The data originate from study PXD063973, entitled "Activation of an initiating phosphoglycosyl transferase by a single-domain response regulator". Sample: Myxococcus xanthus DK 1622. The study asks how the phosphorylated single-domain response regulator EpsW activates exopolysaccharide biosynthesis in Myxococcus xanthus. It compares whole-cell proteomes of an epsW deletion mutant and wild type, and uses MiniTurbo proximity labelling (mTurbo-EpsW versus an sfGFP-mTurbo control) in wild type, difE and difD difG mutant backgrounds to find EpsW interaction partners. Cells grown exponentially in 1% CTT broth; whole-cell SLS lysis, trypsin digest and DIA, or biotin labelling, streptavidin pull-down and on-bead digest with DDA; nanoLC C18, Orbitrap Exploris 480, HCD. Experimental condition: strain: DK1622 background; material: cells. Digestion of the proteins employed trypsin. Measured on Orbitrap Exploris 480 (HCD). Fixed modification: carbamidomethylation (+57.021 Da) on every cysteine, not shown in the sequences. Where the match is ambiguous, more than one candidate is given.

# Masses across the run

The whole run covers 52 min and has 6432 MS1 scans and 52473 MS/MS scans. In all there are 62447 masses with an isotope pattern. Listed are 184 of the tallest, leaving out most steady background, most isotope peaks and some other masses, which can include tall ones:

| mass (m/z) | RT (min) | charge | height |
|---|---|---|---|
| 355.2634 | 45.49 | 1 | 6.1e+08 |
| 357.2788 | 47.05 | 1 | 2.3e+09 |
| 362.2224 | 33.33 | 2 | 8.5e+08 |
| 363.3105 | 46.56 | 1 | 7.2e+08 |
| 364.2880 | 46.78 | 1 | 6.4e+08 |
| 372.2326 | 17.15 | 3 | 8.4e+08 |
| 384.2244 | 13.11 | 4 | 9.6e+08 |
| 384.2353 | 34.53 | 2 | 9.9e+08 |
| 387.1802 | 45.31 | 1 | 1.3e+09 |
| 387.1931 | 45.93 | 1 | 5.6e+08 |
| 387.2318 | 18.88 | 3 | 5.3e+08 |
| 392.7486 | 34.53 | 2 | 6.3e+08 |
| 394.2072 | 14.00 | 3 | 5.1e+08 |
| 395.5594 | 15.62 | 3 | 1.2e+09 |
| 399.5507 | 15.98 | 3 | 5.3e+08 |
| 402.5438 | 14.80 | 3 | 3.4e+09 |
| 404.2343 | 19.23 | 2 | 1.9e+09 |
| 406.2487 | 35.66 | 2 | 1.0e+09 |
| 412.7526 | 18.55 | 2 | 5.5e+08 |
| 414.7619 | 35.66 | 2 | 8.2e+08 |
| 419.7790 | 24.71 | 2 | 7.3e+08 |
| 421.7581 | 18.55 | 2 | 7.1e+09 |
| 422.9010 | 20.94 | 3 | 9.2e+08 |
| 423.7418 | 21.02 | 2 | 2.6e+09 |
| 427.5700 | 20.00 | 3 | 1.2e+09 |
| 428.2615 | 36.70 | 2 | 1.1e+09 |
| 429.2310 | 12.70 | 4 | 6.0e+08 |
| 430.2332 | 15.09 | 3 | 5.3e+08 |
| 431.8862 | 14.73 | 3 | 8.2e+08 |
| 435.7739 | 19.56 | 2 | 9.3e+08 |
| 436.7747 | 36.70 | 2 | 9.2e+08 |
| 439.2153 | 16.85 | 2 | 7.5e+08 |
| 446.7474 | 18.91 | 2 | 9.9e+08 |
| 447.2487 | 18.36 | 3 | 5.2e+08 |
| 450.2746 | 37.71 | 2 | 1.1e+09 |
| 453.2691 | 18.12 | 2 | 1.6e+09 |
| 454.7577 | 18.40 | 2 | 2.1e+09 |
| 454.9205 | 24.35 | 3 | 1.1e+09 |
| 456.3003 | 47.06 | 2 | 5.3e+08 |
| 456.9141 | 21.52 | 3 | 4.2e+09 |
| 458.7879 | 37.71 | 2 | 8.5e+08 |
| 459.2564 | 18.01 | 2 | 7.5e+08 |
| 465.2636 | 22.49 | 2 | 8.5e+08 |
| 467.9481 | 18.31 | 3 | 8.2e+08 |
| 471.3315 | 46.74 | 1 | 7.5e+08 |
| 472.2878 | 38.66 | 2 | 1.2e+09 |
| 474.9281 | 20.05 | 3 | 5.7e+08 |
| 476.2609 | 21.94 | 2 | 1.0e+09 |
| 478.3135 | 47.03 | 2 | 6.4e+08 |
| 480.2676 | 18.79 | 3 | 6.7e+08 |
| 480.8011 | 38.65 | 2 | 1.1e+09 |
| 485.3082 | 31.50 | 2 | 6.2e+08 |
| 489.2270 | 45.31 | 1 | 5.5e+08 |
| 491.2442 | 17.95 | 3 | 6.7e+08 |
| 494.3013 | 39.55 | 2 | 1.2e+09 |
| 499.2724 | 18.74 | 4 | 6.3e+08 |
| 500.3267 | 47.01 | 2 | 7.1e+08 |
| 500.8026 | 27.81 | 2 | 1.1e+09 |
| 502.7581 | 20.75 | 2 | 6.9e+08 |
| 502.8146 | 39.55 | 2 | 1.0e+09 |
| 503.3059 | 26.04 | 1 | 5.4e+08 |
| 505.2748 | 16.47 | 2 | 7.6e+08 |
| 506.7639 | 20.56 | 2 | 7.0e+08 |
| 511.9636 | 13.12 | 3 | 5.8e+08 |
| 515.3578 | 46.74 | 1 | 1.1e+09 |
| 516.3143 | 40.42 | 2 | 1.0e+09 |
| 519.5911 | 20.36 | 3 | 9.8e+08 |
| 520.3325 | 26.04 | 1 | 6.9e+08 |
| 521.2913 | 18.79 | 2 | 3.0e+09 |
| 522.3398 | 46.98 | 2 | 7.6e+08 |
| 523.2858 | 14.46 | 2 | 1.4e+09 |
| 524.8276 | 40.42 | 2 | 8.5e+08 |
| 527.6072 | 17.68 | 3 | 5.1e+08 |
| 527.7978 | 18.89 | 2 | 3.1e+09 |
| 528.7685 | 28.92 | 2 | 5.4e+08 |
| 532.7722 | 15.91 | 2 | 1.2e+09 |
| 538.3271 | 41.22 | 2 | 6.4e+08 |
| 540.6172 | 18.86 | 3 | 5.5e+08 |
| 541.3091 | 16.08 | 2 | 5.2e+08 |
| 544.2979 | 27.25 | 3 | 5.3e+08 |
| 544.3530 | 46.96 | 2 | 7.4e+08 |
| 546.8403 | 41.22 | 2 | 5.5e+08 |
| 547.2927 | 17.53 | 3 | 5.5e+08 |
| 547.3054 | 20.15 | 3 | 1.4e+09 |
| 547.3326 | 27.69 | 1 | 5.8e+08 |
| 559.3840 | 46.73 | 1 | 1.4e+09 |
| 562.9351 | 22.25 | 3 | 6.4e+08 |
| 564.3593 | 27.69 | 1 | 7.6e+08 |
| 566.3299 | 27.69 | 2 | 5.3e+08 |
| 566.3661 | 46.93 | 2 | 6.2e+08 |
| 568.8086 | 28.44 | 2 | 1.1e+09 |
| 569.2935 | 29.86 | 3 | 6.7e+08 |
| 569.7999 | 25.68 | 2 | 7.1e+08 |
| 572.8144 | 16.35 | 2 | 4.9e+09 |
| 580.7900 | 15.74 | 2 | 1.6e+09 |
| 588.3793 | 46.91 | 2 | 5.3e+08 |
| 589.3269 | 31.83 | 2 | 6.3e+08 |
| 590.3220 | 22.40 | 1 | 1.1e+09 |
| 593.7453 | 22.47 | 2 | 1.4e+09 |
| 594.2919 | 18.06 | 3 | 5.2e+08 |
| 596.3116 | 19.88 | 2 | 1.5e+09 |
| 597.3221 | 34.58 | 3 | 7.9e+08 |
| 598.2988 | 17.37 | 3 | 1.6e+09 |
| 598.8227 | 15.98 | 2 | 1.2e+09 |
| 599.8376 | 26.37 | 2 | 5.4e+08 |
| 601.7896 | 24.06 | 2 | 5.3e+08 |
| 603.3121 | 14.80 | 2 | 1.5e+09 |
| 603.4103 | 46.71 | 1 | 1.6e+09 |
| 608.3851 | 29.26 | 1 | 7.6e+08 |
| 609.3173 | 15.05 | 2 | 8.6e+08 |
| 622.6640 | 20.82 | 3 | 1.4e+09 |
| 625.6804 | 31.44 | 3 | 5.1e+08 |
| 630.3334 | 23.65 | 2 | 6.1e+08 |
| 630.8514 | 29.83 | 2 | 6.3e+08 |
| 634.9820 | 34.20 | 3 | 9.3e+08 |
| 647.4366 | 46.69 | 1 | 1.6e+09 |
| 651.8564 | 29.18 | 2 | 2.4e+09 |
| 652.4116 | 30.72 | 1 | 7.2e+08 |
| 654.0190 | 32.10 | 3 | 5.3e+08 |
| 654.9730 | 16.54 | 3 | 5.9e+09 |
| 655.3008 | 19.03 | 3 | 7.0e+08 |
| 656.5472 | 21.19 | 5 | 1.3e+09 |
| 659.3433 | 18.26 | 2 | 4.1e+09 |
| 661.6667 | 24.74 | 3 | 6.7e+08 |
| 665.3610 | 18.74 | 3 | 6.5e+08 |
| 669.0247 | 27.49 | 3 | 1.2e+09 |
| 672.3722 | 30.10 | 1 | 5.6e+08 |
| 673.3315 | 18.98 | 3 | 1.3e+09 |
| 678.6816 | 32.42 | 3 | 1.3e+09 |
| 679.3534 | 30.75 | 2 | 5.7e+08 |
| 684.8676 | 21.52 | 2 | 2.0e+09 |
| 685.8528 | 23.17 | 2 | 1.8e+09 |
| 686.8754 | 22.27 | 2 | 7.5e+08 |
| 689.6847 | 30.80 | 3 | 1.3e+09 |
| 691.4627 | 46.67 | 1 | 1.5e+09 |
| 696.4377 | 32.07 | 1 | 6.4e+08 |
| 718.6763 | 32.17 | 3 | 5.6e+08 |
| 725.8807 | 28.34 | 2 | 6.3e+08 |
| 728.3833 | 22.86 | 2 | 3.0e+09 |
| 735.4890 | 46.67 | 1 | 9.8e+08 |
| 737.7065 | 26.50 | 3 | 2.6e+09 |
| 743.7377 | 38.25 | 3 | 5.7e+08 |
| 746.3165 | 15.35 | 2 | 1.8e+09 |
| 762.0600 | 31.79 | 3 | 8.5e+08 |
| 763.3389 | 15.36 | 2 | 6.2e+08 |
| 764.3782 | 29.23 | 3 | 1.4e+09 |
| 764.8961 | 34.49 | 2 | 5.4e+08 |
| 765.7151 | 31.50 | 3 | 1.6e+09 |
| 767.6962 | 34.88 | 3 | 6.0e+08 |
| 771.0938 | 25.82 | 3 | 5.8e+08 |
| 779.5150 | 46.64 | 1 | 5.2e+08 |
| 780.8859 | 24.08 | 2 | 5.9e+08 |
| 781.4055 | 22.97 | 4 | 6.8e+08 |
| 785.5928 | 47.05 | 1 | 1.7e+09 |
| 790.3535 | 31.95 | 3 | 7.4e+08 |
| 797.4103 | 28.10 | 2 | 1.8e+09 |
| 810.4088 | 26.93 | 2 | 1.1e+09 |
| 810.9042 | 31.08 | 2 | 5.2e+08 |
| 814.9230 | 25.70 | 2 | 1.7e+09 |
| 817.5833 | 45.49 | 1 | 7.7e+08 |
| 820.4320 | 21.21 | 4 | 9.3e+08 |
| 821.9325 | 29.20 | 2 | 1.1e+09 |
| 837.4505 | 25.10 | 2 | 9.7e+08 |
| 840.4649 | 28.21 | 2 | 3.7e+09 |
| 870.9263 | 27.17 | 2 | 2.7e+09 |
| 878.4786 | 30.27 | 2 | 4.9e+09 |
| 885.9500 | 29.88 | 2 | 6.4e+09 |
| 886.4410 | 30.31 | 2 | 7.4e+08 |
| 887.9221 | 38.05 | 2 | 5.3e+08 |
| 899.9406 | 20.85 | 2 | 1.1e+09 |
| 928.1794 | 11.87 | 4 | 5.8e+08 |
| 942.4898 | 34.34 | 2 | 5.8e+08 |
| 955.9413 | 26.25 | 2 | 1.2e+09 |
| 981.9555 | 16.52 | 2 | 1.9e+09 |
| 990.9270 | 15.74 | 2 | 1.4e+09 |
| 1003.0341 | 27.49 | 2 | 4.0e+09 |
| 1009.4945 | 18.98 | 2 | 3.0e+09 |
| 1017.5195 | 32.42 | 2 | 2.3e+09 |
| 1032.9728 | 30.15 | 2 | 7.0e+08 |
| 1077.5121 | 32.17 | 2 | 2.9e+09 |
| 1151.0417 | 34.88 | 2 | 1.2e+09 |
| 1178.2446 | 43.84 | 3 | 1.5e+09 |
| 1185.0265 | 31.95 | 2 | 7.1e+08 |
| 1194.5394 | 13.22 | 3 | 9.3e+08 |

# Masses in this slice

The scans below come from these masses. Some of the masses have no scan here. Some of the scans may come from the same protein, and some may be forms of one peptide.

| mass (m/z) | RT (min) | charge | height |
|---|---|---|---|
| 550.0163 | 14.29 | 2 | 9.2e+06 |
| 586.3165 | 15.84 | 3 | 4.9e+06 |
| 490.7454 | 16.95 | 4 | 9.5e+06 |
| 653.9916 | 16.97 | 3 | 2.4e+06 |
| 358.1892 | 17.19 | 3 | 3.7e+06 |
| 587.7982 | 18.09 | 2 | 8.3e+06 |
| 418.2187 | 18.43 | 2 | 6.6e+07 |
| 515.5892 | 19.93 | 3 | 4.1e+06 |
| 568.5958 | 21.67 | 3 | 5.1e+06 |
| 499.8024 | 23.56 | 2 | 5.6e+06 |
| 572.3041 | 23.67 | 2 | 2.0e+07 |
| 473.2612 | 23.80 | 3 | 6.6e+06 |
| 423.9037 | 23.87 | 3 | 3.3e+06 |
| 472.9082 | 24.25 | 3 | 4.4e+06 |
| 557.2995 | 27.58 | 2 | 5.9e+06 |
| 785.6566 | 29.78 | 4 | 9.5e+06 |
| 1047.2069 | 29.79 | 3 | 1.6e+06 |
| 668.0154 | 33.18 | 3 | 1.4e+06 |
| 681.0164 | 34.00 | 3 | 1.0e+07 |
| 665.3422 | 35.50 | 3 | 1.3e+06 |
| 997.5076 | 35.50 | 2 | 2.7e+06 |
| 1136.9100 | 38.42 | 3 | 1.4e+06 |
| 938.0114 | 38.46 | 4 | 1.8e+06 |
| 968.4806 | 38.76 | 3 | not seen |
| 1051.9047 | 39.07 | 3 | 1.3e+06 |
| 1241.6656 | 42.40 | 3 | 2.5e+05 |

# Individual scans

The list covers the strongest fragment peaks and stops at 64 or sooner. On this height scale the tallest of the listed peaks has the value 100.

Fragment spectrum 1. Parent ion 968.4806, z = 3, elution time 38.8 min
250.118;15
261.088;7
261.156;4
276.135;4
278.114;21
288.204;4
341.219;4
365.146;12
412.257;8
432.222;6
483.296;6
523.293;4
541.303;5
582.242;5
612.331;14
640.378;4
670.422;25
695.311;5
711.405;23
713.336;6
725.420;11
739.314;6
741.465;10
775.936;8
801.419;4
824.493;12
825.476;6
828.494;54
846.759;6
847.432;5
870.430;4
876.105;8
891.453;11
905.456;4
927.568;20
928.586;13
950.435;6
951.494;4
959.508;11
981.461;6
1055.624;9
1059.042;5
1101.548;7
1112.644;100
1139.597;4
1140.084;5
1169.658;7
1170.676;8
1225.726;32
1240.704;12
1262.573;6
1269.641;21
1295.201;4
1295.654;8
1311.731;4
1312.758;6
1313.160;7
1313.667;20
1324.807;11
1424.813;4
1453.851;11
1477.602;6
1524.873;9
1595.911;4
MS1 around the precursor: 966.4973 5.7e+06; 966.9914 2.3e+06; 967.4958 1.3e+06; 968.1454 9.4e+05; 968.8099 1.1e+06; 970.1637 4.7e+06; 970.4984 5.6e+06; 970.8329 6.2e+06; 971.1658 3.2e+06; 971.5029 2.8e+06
Identified fragments:
828.494 → y8
670.422 → y6
927.568 → y9
612.331 → y12-17(2+)
1240.704 → y12
741.465 → y7
1055.624 → y10
1169.658 → y11
1477.602 → b13
713.336 → b6
695.311 → b6-18
582.242 → b5-18
1311.731 → y13
1424.813 → y14
288.204 → y2
Potential peptides:
1. GFMTYLGDCPTYALAANQVSAPTALLR isolated at M+2 (prob. 0.90)

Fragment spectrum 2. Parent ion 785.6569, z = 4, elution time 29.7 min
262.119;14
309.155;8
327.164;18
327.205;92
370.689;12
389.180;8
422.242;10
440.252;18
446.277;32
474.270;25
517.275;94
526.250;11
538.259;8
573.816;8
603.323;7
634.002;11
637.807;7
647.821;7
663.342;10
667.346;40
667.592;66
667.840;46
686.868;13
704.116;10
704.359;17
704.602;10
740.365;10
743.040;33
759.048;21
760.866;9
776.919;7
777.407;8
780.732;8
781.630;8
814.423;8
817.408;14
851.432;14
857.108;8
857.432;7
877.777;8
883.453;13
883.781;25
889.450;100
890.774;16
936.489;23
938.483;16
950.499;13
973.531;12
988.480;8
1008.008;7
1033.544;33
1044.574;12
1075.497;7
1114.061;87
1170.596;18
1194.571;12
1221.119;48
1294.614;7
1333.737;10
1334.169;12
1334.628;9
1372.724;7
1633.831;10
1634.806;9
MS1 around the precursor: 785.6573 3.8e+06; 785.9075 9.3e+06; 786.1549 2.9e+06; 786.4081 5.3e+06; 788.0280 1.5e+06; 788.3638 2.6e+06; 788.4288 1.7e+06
Identified fragments:
889.450 → b23(3+)
517.275 → y9(2+)
327.205 → b3
1114.061 → y19(2+)
1221.119 → y21(2+)
1033.544 → y9
743.040 → y19(3+)
446.277 → a4
474.270 → b4
936.489 → y8
440.252 → int(PQTL)
327.164 → int(PQT)
1170.596 → y20(2+)
938.483 → y24(3+)
262.119 → int(NF)
950.499 → y16(2+)
686.868 → y12(2+)
370.689 → y6(2+)
634.002 → y16(3+)
740.365 → y6
857.108 → y22(3+)
988.480 → b17-18(2+)
814.423 → y21(3+)
780.732 → y20(3+)
309.155 → int(PQT-18)
573.816 → y10(2+)
1372.724 → y12
1008.008 → y17(2+)
Potential peptides:
1. LVNFPQTLPDDERLEPELPPVHEAVER (prob. 0.99)

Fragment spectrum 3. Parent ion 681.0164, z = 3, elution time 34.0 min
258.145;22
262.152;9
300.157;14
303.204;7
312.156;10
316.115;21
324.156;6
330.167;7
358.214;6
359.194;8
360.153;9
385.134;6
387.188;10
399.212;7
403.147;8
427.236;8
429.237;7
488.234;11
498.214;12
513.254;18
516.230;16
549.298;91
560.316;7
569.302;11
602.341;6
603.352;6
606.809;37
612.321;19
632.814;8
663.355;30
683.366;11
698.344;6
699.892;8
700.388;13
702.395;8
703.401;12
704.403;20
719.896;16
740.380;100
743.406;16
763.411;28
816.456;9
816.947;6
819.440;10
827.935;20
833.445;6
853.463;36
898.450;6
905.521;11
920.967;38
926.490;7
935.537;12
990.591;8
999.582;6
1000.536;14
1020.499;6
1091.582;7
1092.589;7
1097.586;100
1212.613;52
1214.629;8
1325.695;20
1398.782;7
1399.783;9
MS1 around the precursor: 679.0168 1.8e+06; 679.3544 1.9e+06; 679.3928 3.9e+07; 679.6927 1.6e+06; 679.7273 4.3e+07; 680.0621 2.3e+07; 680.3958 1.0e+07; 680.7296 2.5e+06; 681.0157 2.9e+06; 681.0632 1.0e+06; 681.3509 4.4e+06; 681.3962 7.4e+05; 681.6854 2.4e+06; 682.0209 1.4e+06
Identified fragments:
1097.586 → y10
740.380 → y7
549.298 → y10(2+)
1212.613 → y11
920.967 → y17(2+)
606.809 → y11(2+)
853.463 → y8
663.355 → y12(2+)
763.411 → y14(2+)
258.145 → b3
316.115 → int(GEE)
827.935 → y15(2+)
1325.695 → y12
612.321 → y5
513.254 → y4
719.896 → y13(2+)
516.230 → b5
1000.536 → y9
300.157 → int(LGE)
498.214 → b5-18
683.366 → y6
488.234 → a5
312.156 → int(ESL-18)
387.188 → b4
262.152 → y2
359.194 → a4
427.236 → y8(2+)
403.147 → int(GEES)
330.167 → int(ESL)
399.212 → y3
429.237 → int(SLID)
698.344 → b7-18
358.214 → int(PFL)
Potential peptides:
1. SLGEESLIDPFLGAVNHSR (prob. 0.99)

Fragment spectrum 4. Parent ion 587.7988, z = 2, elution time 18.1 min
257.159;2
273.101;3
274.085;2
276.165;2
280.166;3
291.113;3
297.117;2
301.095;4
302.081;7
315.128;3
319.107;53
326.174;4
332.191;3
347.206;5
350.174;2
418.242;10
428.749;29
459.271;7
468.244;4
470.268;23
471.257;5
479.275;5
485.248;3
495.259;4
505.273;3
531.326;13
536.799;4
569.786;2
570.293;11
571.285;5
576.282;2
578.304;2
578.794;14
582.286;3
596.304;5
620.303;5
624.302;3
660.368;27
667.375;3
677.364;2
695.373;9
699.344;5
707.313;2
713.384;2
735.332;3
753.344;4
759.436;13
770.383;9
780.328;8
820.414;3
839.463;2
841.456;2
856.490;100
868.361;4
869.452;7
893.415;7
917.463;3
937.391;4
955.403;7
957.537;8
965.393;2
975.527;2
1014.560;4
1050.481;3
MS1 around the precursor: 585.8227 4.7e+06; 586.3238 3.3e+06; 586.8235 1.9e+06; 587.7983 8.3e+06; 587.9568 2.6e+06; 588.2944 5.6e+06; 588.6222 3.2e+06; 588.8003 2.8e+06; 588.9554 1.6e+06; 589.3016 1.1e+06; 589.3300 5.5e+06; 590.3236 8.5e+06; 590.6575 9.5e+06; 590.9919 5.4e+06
Identified fragments:
856.490 → y8
319.107 → b3
428.749 → y8(2+)
660.368 → y6
470.268 → y9-18(2+)
578.794 → precursor-18(2+)
759.436 → y7
531.326 → y5
418.242 → y4
957.537 → y9
479.275 → y9(2+)
347.206 → y3
1014.560 → y10
301.095 → b3-18
326.174 → int(PVE)
291.113 → a3
276.165 → y2
257.159 → y5-18(2+)
839.463 → y8-17
Potential peptides:
1. CGTPVELAATR (prob. 0.99)

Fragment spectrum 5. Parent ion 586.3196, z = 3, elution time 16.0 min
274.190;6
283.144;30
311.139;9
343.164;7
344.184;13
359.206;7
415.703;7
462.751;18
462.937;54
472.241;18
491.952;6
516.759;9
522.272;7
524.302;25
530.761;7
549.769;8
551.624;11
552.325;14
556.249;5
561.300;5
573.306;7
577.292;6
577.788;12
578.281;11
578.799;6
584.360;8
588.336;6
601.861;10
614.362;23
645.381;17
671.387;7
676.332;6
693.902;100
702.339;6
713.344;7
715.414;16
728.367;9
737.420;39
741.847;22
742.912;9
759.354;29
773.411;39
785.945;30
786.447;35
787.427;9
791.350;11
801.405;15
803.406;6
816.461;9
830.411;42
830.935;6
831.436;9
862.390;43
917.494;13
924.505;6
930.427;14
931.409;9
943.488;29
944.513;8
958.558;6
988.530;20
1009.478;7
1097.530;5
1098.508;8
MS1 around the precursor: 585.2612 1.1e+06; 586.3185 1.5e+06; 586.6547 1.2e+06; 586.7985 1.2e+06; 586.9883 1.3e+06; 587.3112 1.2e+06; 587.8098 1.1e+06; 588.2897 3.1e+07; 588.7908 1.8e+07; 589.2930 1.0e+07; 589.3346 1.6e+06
Identified fragments:
693.902 → y13(2+)
737.420 → y14(2+)
786.447 → y15(2+) M+1
785.945 → y15(2+)
524.302 → y15(3+)
645.381 → y12(2+)
552.325 → y10(2+)
601.861 → y11(2+)
491.952 → y14(3+)
274.190 → y2
Potential peptides:
1. DAPSPSVTAVPRPHAVR (prob. 0.90)

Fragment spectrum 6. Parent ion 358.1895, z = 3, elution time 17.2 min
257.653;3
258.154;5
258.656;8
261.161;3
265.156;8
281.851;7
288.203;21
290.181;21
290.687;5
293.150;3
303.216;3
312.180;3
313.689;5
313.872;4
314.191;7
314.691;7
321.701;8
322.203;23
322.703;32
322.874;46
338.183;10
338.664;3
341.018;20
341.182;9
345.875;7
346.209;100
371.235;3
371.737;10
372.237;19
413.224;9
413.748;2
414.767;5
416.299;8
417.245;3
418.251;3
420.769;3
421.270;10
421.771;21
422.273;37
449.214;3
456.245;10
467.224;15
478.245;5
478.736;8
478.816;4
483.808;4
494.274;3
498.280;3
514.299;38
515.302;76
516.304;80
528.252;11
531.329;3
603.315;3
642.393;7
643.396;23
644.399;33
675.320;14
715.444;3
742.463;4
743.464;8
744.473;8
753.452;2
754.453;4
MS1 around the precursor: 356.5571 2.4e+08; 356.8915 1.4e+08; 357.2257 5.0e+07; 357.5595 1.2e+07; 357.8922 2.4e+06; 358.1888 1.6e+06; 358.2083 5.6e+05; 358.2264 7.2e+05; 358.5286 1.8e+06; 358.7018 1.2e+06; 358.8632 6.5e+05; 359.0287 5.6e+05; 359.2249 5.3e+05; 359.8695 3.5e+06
Identified fragments:
675.320 → y5
528.252 → y4
413.224 → y3
478.736 → y8-17(2+)
478.245 → y8-18(2+)
312.180 → y2
Potential peptides:
1. VQGLFDTHR (prob. 0.90)

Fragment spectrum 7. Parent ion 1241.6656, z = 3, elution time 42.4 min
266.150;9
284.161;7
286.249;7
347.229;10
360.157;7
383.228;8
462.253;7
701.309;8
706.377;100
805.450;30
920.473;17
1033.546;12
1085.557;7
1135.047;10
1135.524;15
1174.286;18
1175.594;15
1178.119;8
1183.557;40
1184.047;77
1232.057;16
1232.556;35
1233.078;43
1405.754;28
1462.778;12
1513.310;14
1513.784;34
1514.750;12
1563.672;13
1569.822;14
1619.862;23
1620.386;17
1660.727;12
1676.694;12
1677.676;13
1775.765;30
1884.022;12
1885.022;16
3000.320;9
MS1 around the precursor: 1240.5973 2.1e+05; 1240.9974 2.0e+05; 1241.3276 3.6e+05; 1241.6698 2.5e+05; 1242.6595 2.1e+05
Identified fragments:
706.377 → y6
805.450 → y7
1405.754 → y26(2+)
1885.022 → y17 M+1
1569.822 → y29(2+)
1513.310 → y28(2+)
1884.022 → y17
1462.778 → y27(2+)
266.150 → int(PSV-18)
383.228 → int(PSVV)
284.161 → int(PSV)
1085.557 → y20(2+)
Potential peptides:
1. VTPSVVLTNPLMDALASQPPKDVEALTQVPYLGEK isolated at M+2 (prob. 0.55)
2. none of these (prob. 0.45)

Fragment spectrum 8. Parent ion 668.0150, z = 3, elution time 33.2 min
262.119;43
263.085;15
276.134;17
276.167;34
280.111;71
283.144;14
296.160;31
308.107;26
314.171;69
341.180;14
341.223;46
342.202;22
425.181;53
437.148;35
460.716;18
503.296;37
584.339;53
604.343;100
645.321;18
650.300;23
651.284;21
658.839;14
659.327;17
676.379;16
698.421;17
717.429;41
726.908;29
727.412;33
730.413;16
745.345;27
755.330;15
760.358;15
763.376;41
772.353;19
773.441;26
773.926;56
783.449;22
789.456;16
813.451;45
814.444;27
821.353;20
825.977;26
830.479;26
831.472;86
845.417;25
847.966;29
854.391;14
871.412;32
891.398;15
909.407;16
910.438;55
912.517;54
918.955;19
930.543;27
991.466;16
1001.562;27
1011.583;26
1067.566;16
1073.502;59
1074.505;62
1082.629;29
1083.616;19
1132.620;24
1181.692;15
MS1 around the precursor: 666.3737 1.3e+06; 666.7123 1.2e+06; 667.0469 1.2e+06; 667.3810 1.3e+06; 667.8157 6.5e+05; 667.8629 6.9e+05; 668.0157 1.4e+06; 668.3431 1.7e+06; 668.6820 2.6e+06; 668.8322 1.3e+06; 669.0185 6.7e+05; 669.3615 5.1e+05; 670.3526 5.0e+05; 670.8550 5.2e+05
Identified fragments:
280.111 → a2
314.171 → int(DVV)
912.517 → y8
584.339 → y5
813.451 → y7
437.148 → b3
727.412 → y14(2+) M+1
726.908 → y14(2+)
1082.629 → y10
847.966 → y16(2+)
308.107 → b2
1011.583 → y9
783.449 → y15(2+)
821.353 → b7
991.466 → b9
1181.692 → y11
341.180 → int(PDK)
Potential peptides:
1. CFELGDVVAVVTQPDKPK (prob. 0.99)

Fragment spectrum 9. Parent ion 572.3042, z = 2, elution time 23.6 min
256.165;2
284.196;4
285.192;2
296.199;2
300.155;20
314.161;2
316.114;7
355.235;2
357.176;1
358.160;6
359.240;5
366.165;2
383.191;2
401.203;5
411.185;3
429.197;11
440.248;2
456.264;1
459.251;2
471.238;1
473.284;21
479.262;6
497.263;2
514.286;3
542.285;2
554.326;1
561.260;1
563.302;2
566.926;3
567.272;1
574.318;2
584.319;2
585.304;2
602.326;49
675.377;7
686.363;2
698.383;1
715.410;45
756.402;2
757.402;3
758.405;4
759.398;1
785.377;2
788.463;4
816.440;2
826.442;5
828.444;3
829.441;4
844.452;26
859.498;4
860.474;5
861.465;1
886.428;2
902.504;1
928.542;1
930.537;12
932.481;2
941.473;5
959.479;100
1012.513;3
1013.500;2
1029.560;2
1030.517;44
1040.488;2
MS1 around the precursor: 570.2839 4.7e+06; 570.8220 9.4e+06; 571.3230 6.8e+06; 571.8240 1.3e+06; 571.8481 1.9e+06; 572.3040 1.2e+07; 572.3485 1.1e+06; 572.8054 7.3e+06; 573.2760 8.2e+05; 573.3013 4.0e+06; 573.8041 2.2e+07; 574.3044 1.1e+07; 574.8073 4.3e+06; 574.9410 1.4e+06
Identified fragments:
959.479 → y8
602.326 → y5
715.410 → y6
1030.517 → y9
844.452 → y7
473.284 → y4
300.155 → b3
429.197 → b4
316.114 → int(ADE)
358.160 → int(DEL)
826.442 → y7-18
401.203 → a4
941.473 → y8-18
359.240 → y3
1012.513 → y9-18
514.286 → a5
411.185 → b4-18
563.302 → precursor-18(2+)
584.319 → y5-18
1013.500 → y9-17
585.304 → y5-17
542.285 → b5
357.176 → int(LEN)
698.383 → y6-17
471.238 → y8-18(2+)
Potential peptides:
1. LADELENLAR (prob. 0.99)
Probable second peptide in the scan: VIAALTSAGIAR, charge 2, m/z 571.85; its peaks: b3 284.196, b4 355.235, y7 675.377, y8 788.463, y9 859.498, y10 930.537

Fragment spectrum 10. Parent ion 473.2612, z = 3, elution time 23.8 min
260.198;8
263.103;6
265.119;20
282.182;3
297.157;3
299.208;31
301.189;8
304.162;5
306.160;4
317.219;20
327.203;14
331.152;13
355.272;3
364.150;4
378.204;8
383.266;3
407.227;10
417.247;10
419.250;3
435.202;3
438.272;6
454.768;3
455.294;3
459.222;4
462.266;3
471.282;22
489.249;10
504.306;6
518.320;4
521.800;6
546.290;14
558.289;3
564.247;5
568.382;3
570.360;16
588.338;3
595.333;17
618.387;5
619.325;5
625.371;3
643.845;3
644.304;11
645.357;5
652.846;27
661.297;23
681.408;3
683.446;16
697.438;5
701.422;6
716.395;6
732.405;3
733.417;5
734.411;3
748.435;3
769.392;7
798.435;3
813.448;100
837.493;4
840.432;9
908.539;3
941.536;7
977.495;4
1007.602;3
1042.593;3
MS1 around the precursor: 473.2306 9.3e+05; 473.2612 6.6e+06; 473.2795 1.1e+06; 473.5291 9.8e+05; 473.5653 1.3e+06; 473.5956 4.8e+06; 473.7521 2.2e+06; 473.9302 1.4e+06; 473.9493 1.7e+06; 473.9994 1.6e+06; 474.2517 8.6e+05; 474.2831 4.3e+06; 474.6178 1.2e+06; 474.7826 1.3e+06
Identified fragments:
813.448 → y7
652.846 → y11(2+)
595.333 → y10(2+)
546.290 → y4
327.203 → int(TKP)
417.247 → y3
407.227 → y7(2+)
941.536 → y8
521.800 → y9(2+)
716.395 → y6
263.103 → int(DF)
645.357 → y5
304.162 → y2
364.150 → int(DFT)
459.222 → b4-18
643.845 → y11-18(2+)
1042.593 → y9
462.266 → y8-18(2+)
Potential peptides:
1. LDFTKPAVELER (prob. 0.99)

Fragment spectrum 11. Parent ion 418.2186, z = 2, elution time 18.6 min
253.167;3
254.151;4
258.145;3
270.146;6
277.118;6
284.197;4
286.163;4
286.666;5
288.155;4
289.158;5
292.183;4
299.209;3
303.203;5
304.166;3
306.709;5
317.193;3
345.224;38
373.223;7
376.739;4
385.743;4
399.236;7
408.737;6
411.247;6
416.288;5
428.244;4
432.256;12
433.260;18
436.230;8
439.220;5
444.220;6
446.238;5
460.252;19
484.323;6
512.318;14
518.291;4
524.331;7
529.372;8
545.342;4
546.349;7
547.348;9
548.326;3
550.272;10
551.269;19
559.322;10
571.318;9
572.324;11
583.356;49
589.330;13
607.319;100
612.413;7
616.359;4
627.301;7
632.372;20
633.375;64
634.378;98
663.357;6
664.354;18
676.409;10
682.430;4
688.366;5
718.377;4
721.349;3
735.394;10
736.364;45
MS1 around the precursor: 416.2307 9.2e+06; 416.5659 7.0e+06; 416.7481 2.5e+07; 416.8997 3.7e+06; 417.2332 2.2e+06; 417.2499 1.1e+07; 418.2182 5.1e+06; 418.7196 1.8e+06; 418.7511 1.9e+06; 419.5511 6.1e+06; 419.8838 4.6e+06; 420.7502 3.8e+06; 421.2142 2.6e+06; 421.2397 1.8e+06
Identified fragments: none
Potential peptides: unassigned

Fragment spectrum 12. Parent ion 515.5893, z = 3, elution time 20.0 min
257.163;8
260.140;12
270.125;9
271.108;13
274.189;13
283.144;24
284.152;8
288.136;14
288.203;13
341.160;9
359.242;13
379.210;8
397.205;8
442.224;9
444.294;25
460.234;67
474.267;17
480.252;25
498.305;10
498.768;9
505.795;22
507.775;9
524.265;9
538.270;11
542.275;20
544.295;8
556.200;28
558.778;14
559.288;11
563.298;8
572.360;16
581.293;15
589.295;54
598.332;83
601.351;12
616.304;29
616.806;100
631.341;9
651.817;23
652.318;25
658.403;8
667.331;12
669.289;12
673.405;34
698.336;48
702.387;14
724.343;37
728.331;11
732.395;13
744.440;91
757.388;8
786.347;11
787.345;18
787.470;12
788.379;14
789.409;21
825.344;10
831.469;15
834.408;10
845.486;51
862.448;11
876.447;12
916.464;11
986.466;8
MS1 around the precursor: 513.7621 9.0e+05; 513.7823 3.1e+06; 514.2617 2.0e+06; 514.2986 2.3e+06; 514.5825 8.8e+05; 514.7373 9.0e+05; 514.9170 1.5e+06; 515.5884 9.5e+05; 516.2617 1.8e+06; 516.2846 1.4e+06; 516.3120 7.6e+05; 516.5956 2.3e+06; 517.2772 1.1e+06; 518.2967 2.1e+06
Identified fragments:
460.234 → y4
652.318 → y11(2+) M+1
651.817 → y11(2+)
542.275 → y5-17
558.778 → y10(2+)
788.379 → y7
916.464 → y8
442.224 → y4-18
757.388 → b6
986.466 → b8
Potential peptides:
1. LEWAEKDNVPMGR (prob. 0.90)

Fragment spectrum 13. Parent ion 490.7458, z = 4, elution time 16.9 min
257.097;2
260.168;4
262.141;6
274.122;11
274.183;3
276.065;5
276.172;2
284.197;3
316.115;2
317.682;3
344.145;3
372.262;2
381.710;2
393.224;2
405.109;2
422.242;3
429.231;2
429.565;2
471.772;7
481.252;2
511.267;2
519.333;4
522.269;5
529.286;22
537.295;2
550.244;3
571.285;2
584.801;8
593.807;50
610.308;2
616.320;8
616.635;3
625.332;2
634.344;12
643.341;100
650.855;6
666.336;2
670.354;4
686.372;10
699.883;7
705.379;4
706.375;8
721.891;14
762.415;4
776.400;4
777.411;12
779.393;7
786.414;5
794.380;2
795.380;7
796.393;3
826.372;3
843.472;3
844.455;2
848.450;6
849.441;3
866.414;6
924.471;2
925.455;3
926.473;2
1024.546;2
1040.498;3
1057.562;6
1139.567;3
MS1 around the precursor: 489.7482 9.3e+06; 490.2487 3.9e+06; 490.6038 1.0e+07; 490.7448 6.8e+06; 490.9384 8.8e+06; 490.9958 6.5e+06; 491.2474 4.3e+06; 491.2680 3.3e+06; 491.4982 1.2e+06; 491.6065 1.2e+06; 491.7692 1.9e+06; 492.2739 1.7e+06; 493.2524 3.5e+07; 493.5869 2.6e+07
Identified fragments:
721.891 → y14(2+)
777.411 → y15-18(2+)
274.122 → b2
686.372 → y13(2+)
650.855 → y12(2+)
786.414 → y15(2+)
260.168 → y4(2+)
519.333 → y4
762.415 → y7
422.242 → y8-18(2+)
550.244 → b10(2+)
843.472 → y8-18
317.682 → y5(2+)
405.109 → int(CDE)
372.262 → y3
316.115 → int(DEA)
844.455 → y8-17
381.710 → y7(2+)
Potential peptides:
1. LCDEAAARPDVGADFKPK (prob. 0.99)

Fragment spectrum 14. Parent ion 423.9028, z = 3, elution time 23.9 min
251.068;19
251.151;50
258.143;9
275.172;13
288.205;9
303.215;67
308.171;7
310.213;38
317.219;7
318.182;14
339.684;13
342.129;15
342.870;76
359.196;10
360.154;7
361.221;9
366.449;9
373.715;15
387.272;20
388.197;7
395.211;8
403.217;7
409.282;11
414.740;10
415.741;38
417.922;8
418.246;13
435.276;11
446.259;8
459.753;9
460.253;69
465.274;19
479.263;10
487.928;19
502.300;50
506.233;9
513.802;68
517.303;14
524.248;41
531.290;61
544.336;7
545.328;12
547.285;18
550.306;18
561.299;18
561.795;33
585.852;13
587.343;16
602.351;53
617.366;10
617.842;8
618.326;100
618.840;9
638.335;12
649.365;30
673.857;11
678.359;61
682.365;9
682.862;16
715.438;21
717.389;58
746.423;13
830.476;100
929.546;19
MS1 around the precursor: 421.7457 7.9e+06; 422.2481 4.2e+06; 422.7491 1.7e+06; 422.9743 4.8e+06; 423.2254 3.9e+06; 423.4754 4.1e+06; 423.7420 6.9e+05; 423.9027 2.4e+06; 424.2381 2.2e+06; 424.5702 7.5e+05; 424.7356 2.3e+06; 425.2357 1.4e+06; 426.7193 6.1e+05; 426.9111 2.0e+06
Identified fragments:
618.326 → y5
830.476 → y7
342.870 → y9(3+)
513.802 → y9(2+)
303.215 → y2
717.389 → y6
415.741 → y7(2+)
310.213 → int(PVL)
929.546 → y8
465.274 → y8(2+)
547.285 → y4
418.246 → y3
409.282 → int(PVLV)
359.196 → y6(2+)
Potential peptides:
1. GWPVLVAEDKR (prob. 0.99)
Probable second peptide in the scan: HISGEPFDVLR, charge 3, m/z 423.89; its peaks: b2 251.151, y2 288.205, y3 387.272, y4 502.300, b5 524.248, y5 649.365, y6 746.423

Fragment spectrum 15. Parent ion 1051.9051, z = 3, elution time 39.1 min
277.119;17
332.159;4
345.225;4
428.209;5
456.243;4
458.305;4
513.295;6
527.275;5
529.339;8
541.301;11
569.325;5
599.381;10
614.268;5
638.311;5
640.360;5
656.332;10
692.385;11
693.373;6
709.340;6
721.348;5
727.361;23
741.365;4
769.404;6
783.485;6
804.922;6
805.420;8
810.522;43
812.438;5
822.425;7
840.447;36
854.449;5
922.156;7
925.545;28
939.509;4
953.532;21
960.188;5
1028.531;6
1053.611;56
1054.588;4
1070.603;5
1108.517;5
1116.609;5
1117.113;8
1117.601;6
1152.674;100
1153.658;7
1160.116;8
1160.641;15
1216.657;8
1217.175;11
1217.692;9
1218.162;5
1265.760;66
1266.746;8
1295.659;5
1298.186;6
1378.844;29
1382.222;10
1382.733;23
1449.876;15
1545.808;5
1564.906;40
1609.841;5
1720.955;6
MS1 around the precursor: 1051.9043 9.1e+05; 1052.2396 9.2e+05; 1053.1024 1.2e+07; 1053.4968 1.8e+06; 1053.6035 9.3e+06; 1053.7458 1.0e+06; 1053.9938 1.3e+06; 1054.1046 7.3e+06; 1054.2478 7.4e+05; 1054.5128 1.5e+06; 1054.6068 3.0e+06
Identified fragments:
1053.611 → y10-17
1382.733 → b26(2+)
277.119 → b2
692.385 → y13(2+)
599.381 → y5
1382.222 → y26(2+)
1160.116 → y22(2+)
805.420 → y15(2+) M+1
1216.657 → y23(2+)
1117.113 → y21(2+) M+1
783.485 → y7
1298.186 → y24(2+)
804.922 → y15(2+)
812.438 → b15-18(2+)
721.348 → b6
1070.603 → y10
854.449 → y16(2+)
1116.609 → y21(2+)
332.159 → int(PAY)
Potential peptides:
1. EFLPAYLSGELKPVPQPSEGMVLAPIIEK isolated at M+1 (prob. 0.80)
2. none of these (prob. 0.20)

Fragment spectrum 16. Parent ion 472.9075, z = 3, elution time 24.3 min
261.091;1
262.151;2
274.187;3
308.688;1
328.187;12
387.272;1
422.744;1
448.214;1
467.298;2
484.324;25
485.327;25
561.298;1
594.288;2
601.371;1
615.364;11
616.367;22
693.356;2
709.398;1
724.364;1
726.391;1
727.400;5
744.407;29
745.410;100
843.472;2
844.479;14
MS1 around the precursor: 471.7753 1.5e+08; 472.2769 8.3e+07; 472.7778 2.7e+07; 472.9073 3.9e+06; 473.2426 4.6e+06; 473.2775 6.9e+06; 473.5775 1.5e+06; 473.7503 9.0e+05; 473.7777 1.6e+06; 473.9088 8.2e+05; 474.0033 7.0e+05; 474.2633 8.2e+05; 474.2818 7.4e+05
Identified fragments:
262.151 → y2
594.288 → b5
693.356 → b6
448.214 → y4
561.298 → y5
724.364 → y6
Potential peptides:
1. HEVDLVYLADSR (prob. 0.90)
Probable second peptide in the scan: VVEMPLVR, charge 2, m/z 471.78; its peaks: y2 274.187, b3 328.187, y3 387.272, y4 484.324, y5 615.364, y6 744.407, y7 843.472

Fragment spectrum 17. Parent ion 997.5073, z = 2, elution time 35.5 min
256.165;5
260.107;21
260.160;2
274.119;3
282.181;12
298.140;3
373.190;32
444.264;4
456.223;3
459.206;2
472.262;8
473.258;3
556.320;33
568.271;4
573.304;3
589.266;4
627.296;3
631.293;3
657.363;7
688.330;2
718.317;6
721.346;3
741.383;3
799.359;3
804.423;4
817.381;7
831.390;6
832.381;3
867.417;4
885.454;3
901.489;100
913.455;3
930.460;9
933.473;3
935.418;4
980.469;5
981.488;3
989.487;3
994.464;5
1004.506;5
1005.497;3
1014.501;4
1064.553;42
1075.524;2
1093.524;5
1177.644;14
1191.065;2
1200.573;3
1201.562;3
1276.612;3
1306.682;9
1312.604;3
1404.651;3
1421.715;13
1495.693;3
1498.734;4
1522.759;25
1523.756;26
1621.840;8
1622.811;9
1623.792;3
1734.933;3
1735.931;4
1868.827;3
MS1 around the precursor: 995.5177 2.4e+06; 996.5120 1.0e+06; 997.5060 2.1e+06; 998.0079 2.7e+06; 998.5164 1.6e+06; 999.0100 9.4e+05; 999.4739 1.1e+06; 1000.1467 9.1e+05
Identified fragments:
901.489 → y9
1064.553 → y10
556.320 → y6
373.190 → b3
1523.756 → y14 M+1
1522.759 → y14
260.107 → b2
1177.644 → y11
1421.715 → y13
930.460 → b8
1306.682 → y12
1621.840 → y15
472.262 → b4
817.381 → b7
657.363 → y7
1093.524 → b9
444.264 → a4
1735.931 → y16 M+1
804.423 → y8
799.359 → b7-18
573.304 → b5
1734.933 → y16
459.206 → int(TDEL)
1075.524 → b9-18
688.330 → b6
Potential peptides:
1. VCLVTDELYPFTPGGIGR (prob. 0.99)

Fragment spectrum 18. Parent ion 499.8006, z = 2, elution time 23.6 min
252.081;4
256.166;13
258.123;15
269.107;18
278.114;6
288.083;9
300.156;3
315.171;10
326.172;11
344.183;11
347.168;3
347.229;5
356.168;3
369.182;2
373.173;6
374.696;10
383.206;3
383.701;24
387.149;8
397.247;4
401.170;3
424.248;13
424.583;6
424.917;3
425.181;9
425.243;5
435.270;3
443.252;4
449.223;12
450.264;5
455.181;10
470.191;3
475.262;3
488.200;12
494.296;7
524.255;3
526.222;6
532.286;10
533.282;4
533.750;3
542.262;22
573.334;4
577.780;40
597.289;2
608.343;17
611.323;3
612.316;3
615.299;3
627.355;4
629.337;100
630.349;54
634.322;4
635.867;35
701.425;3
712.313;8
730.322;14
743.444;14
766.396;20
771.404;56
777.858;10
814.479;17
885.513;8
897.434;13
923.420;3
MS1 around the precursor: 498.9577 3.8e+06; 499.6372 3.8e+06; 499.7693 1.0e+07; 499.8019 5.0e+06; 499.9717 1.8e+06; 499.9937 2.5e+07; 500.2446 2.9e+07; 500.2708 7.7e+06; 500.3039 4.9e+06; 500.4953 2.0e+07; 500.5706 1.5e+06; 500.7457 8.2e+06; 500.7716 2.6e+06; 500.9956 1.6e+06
Identified fragments:
630.349 → y6
814.479 → y8
743.444 → y7
256.166 → b3
885.513 → y9
573.334 → y5
Potential peptides:
1. LAALGGEVLR (prob. 0.90)
Probable second peptide in the scan: IETVGDDIAWMHPGKDGR, charge 4, m/z 500.00; its peaks: b3 344.183, y3 347.168, b4 443.252, y4 475.262, y5 532.286, b6 615.299, y6 629.337, b7 730.322, y7 766.396, y8 897.434

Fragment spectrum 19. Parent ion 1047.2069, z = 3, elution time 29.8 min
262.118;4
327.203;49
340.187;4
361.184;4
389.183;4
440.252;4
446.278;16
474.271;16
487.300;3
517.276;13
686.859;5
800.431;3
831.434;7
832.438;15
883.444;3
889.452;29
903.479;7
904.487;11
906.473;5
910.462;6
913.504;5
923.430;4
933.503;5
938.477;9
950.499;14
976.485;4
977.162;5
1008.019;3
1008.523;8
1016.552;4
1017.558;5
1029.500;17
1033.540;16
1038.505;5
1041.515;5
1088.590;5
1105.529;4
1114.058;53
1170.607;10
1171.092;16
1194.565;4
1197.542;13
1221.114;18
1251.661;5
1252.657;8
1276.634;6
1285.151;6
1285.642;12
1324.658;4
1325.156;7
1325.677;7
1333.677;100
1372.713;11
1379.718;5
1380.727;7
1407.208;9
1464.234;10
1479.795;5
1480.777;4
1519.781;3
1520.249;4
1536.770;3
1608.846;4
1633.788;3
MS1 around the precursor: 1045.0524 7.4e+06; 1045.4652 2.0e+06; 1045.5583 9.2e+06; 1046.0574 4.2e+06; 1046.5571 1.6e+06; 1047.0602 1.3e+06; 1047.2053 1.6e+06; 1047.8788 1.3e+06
The same neutral mass as scan 2, in a different charge state and at about the same time. Shared peaks include scan 2's y12, y12(2+), y16(2+), y17(2+), y19(2+), y20(2+), y21(2+) and y24(3+).
Identified fragments:
1333.677 → b23(2+)
1114.058 → y19(2+)
327.203 → b3
1221.114 → y21(2+)
474.271 → b4
1033.540 → y9
446.278 → a4
950.499 → y16(2+)
517.276 → y9(2+)
1285.642 → y22(2+) M+1
1372.713 → y12
1464.234 → y25(2+)
1170.607 → y20(2+)
938.477 → y24(3+)
1407.208 → y24(2+)
1325.156 → b23-17(2+)
1276.634 → y22-17(2+)
1285.151 → y22(2+)
913.504 → b8
686.859 → y12(2+)
440.252 → int(PQTL)
976.485 → y25(3+)
340.187 → int(LEP)
262.118 → int(NF)
1324.658 → b23-18(2+)
1105.529 → y19-17(2+)
1008.019 → y17(2+)
800.431 → b7
Potential peptides:
1. LVNFPQTLPDDERLEPELPPVHEAVER (prob. 0.90)

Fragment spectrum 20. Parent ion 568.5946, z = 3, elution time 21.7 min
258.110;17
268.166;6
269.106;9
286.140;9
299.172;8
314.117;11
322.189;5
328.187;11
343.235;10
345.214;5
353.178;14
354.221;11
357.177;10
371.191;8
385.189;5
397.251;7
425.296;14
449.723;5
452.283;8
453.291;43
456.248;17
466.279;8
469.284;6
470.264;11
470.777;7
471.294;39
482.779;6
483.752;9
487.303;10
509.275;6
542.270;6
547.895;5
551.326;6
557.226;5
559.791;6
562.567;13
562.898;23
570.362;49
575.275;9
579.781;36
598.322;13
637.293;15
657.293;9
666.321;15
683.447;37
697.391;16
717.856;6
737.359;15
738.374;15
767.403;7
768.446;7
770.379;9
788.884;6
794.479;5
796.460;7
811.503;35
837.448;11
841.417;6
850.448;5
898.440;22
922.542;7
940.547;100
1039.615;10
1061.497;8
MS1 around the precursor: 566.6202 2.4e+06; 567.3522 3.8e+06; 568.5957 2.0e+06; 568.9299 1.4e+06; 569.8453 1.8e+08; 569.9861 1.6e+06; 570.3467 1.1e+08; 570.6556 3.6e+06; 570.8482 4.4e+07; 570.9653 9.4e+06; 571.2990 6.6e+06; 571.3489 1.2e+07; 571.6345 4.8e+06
Identified fragments:
579.781 → y10(2+)
898.440 → y8
637.293 → y11(2+)
314.117 → b3-18
770.379 → y6
657.293 → y5
1061.497 → y9
841.417 → y7
542.270 → y4
449.723 → y8(2+)
Potential peptides:
1. EAMVDPYGALDTHER (prob. 0.90)

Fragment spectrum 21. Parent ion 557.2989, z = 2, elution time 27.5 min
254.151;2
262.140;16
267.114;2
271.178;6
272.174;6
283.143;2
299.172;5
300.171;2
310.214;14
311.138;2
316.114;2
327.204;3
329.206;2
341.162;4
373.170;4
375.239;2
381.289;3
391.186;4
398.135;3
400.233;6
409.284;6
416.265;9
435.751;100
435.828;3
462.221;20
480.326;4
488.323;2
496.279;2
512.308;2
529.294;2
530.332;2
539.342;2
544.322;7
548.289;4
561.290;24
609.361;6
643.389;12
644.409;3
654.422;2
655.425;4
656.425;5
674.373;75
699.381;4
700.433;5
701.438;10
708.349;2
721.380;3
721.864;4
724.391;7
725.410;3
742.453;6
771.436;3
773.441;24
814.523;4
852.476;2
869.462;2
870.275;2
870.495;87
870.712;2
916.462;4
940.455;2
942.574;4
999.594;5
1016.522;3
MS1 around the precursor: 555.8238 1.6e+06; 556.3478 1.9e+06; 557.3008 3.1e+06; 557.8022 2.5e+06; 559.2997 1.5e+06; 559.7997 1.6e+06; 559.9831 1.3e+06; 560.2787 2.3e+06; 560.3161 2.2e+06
Against scan 14, this peptide measures about 156.10 Da lighter. Shifted by that mass: scan 14's y3 to 262.140 (y2 here), y4 to 391.186 (y3 here), y5 to 462.221 (y4 here), y6 to 561.290 (y5 here), y7 to 674.373 (y6 here).
Identified fragments:
435.751 → y8(2+)
870.495 → y8
674.373 → y6
773.441 → y7
561.290 → y5
462.221 → y4
262.140 → y2
310.214 → int(PVL)
409.284 → int(PVLV)
609.361 → int(PVLVAE)
391.186 → y3
373.170 → y3-18
341.162 → b3
316.114 → int(AED)
Potential peptides:
1. GWPVLVAEDK (prob. 0.99)

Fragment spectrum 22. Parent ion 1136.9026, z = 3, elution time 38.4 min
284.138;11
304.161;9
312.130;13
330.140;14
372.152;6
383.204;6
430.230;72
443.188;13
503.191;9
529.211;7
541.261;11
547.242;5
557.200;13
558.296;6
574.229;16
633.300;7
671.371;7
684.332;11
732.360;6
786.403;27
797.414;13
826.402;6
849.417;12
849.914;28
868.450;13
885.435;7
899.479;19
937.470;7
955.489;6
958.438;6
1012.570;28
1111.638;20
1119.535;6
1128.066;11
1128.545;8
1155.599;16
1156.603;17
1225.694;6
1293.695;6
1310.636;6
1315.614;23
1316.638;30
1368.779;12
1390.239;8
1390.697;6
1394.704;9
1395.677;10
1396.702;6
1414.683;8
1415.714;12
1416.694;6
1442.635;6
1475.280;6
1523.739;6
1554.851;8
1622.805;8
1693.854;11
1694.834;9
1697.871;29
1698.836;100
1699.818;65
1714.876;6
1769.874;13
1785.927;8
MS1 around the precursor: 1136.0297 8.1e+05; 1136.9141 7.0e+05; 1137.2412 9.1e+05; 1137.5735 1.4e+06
Identified fragments:
430.230 → y4
1697.871 → y16-17
849.914 → y16-17(2+) M+1
1012.570 → y9
786.403 → y7
1111.638 → y10
899.479 → y8
330.140 → b5
868.450 → b11
797.414 → b10
312.130 → b5-18
1368.779 → y13
849.417 → y16-17(2+)
541.261 → y5-17
684.332 → b9
1693.854 → b20
1394.704 → b17
1554.851 → y15
1785.927 → y17
1622.805 → b19
937.470 → b12-18
671.371 → y6
955.489 → b12
1714.876 → y16
1523.739 → b18
558.296 → y5
Potential peptides:
1. GGSGAPGTVLASGPDGIEVACGEGSLVLLDLQPEGK isolated at M+1 (prob. 0.99)

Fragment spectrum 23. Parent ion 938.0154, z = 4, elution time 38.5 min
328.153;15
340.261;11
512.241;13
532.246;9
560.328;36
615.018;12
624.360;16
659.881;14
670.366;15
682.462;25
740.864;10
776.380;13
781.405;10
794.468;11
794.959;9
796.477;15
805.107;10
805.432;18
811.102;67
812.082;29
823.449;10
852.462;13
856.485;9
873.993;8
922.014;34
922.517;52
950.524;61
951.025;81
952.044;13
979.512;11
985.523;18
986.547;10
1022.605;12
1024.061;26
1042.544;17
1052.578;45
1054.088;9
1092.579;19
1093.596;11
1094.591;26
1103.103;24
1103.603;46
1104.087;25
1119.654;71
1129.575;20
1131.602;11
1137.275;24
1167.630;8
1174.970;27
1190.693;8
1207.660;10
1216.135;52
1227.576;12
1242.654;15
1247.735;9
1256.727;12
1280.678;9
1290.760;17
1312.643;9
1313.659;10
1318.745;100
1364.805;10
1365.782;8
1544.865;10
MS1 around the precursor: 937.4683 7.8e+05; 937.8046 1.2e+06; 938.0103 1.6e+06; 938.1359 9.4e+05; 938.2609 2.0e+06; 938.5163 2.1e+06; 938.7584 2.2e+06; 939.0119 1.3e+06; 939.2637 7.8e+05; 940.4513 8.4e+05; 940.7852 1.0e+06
Identified fragments:
1318.745 → b13
951.025 → y18(2+) M+1
1119.654 → y10
811.102 → y23(3+)
950.524 → y18(2+)
1216.135 → y23(2+)
922.517 → y17(2+) M+1
1103.603 → y21(2+) M+1
1052.578 → y20(2+)
560.328 → y10(2+)
922.014 → y17(2+)
1174.970 → y34(3+)
1094.591 → y32(3+)
1024.061 → y19(2+)
682.462 → y6
1103.103 → y21(2+)
1137.275 → y33(3+)
1129.575 → b23-17(2+)
1290.760 → a13
624.360 → b12(2+)
1242.654 → y24-18(2+)
796.477 → b7
328.153 → int(PET)
659.881 → b13(2+)
1022.605 → y9
615.018 → y17(3+)
1256.727 → y11
340.261 → b3
794.468 → y14(2+)
1544.865 → b15
823.449 → b16(2+)
1247.735 → b12
532.246 → int(PETGF)
1190.693 → b11
1167.630 → y22(2+)
Potential peptides:
1. ILLQGDRPPSLGAPETGFGPSAIFAHPPQDLPALLR (prob. 0.90)

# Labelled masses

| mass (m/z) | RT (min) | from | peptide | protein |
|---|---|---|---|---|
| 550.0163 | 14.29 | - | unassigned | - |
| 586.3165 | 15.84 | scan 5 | DAPSPSVTAVPRPHAVR | PCI domain-containing protein (Q1DBU9) |
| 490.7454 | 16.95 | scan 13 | LCDEAAARPDVGADFKPK | Ribonuclease D (Q1CZQ7) |
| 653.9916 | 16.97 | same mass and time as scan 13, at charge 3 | LCDEAAARPDVGADFKPK | Ribonuclease D (Q1CZQ7) |
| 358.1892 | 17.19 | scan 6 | VQGLFDTHR | Ribonuclease D (Q1CZQ7) |
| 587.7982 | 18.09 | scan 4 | CGTPVELAATR | Uncharacterized protein (Q1D952) |
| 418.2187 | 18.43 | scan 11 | unassigned | - |
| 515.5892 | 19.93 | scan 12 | LEWAEKDNVPMGR | Ribonuclease D (Q1CZQ7) |
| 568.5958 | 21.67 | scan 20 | EAMVDPYGALDTHER | Glycosyl transferase, group 2 family protein (Q1D3I6) |
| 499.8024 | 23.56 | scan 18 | LAALGGEVLR | fmt |
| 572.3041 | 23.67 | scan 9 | LADELENLAR | Uncharacterized protein (Q1D952) |
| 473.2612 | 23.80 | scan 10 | LDFTKPAVELER | fmt |
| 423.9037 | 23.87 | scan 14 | GWPVLVAEDKR | Uncharacterized protein (Q1D952) |
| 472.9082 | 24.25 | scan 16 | HEVDLVYLADSR | PCI domain-containing protein (Q1DBU9) |
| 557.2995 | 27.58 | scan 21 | GWPVLVAEDK | Uncharacterized protein (Q1D952) |
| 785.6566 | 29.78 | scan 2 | LVNFPQTLPDDERLEPELPPVHEAVER | Uncharacterized protein (Q1D952) |
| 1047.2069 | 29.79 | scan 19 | LVNFPQTLPDDERLEPELPPVHEAVER | Uncharacterized protein (Q1D952) |
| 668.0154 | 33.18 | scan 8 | CFELGDVVAVVTQPDKPK | fmt |
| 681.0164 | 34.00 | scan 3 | SLGEESLIDPFLGAVNHSR | Uncharacterized protein (Q1D952) |
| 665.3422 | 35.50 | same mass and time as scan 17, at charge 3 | VCLVTDELYPFTPGGIGR | Glycosyl transferase, group 2 family protein (Q1D3I6) |
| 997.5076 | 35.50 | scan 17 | VCLVTDELYPFTPGGIGR | Glycosyl transferase, group 2 family protein (Q1D3I6) |
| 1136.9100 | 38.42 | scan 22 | GGSGAPGTVLASGPDGIEVACGEGSLVLLDLQPEGK isolated at M+1 | fmt |
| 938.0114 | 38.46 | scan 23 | ILLQGDRPPSLGAPETGFGPSAIFAHPPQDLPALLR | Uncharacterized protein (Q1D952) |
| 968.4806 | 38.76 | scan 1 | GFMTYLGDCPTYALAANQVSAPTALLR isolated at M+2 | Glycosyl transferase, group 2 family protein (Q1D3I6) |
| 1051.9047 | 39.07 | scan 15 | EFLPAYLSGELKPVPQPSEGMVLAPIIEK isolated at M+1 (uncertain) | fmt, if the peptide is right |
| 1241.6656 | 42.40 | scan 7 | VTPSVVLTNPLMDALASQPPKDVEALTQVPYLGEK isolated at M+2 (uncertain) | Ribonuclease D (Q1CZQ7), if the peptide is right |

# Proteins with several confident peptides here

- Scans 1, 17 and 20: 3 peptides of Glycosyl transferase, group 2 family protein (MXAN_4619, Q1D3I6). These scans cover residues 6-23, 551-577 and 665-679 of its 780 residues.
- Scans 2, 3, 4, 9, 14, 19, 21 and 23: 7 peptides of Uncharacterized protein (MXAN_2602, Q1D952). These scans cover residues 13-39, 57-102, 138-167 and 181-191 of its 199 residues.
- Scans 5 and 16: 2 peptides of PCI domain-containing protein (MXAN_1622, Q1DBU9). These scans cover residues 43-59 and 183-194 of its 242 residues.
- Scans 6, 12 and 13: 3 peptides of Ribonuclease D (MXAN_5981, Q1CZQ7). These scans cover residues 102-110, 190-207 and 233-245 of its 389 residues. Scan 7 may belong here too.
- Scans 8, 10, 18 and 22: 4 peptides of Methionyl-tRNA formyltransferase (fmt, Q1DCG7). These scans cover residues 22-39, 170-179, 213-224 and 253-288 of its 312 residues. Scan 15 may belong here too.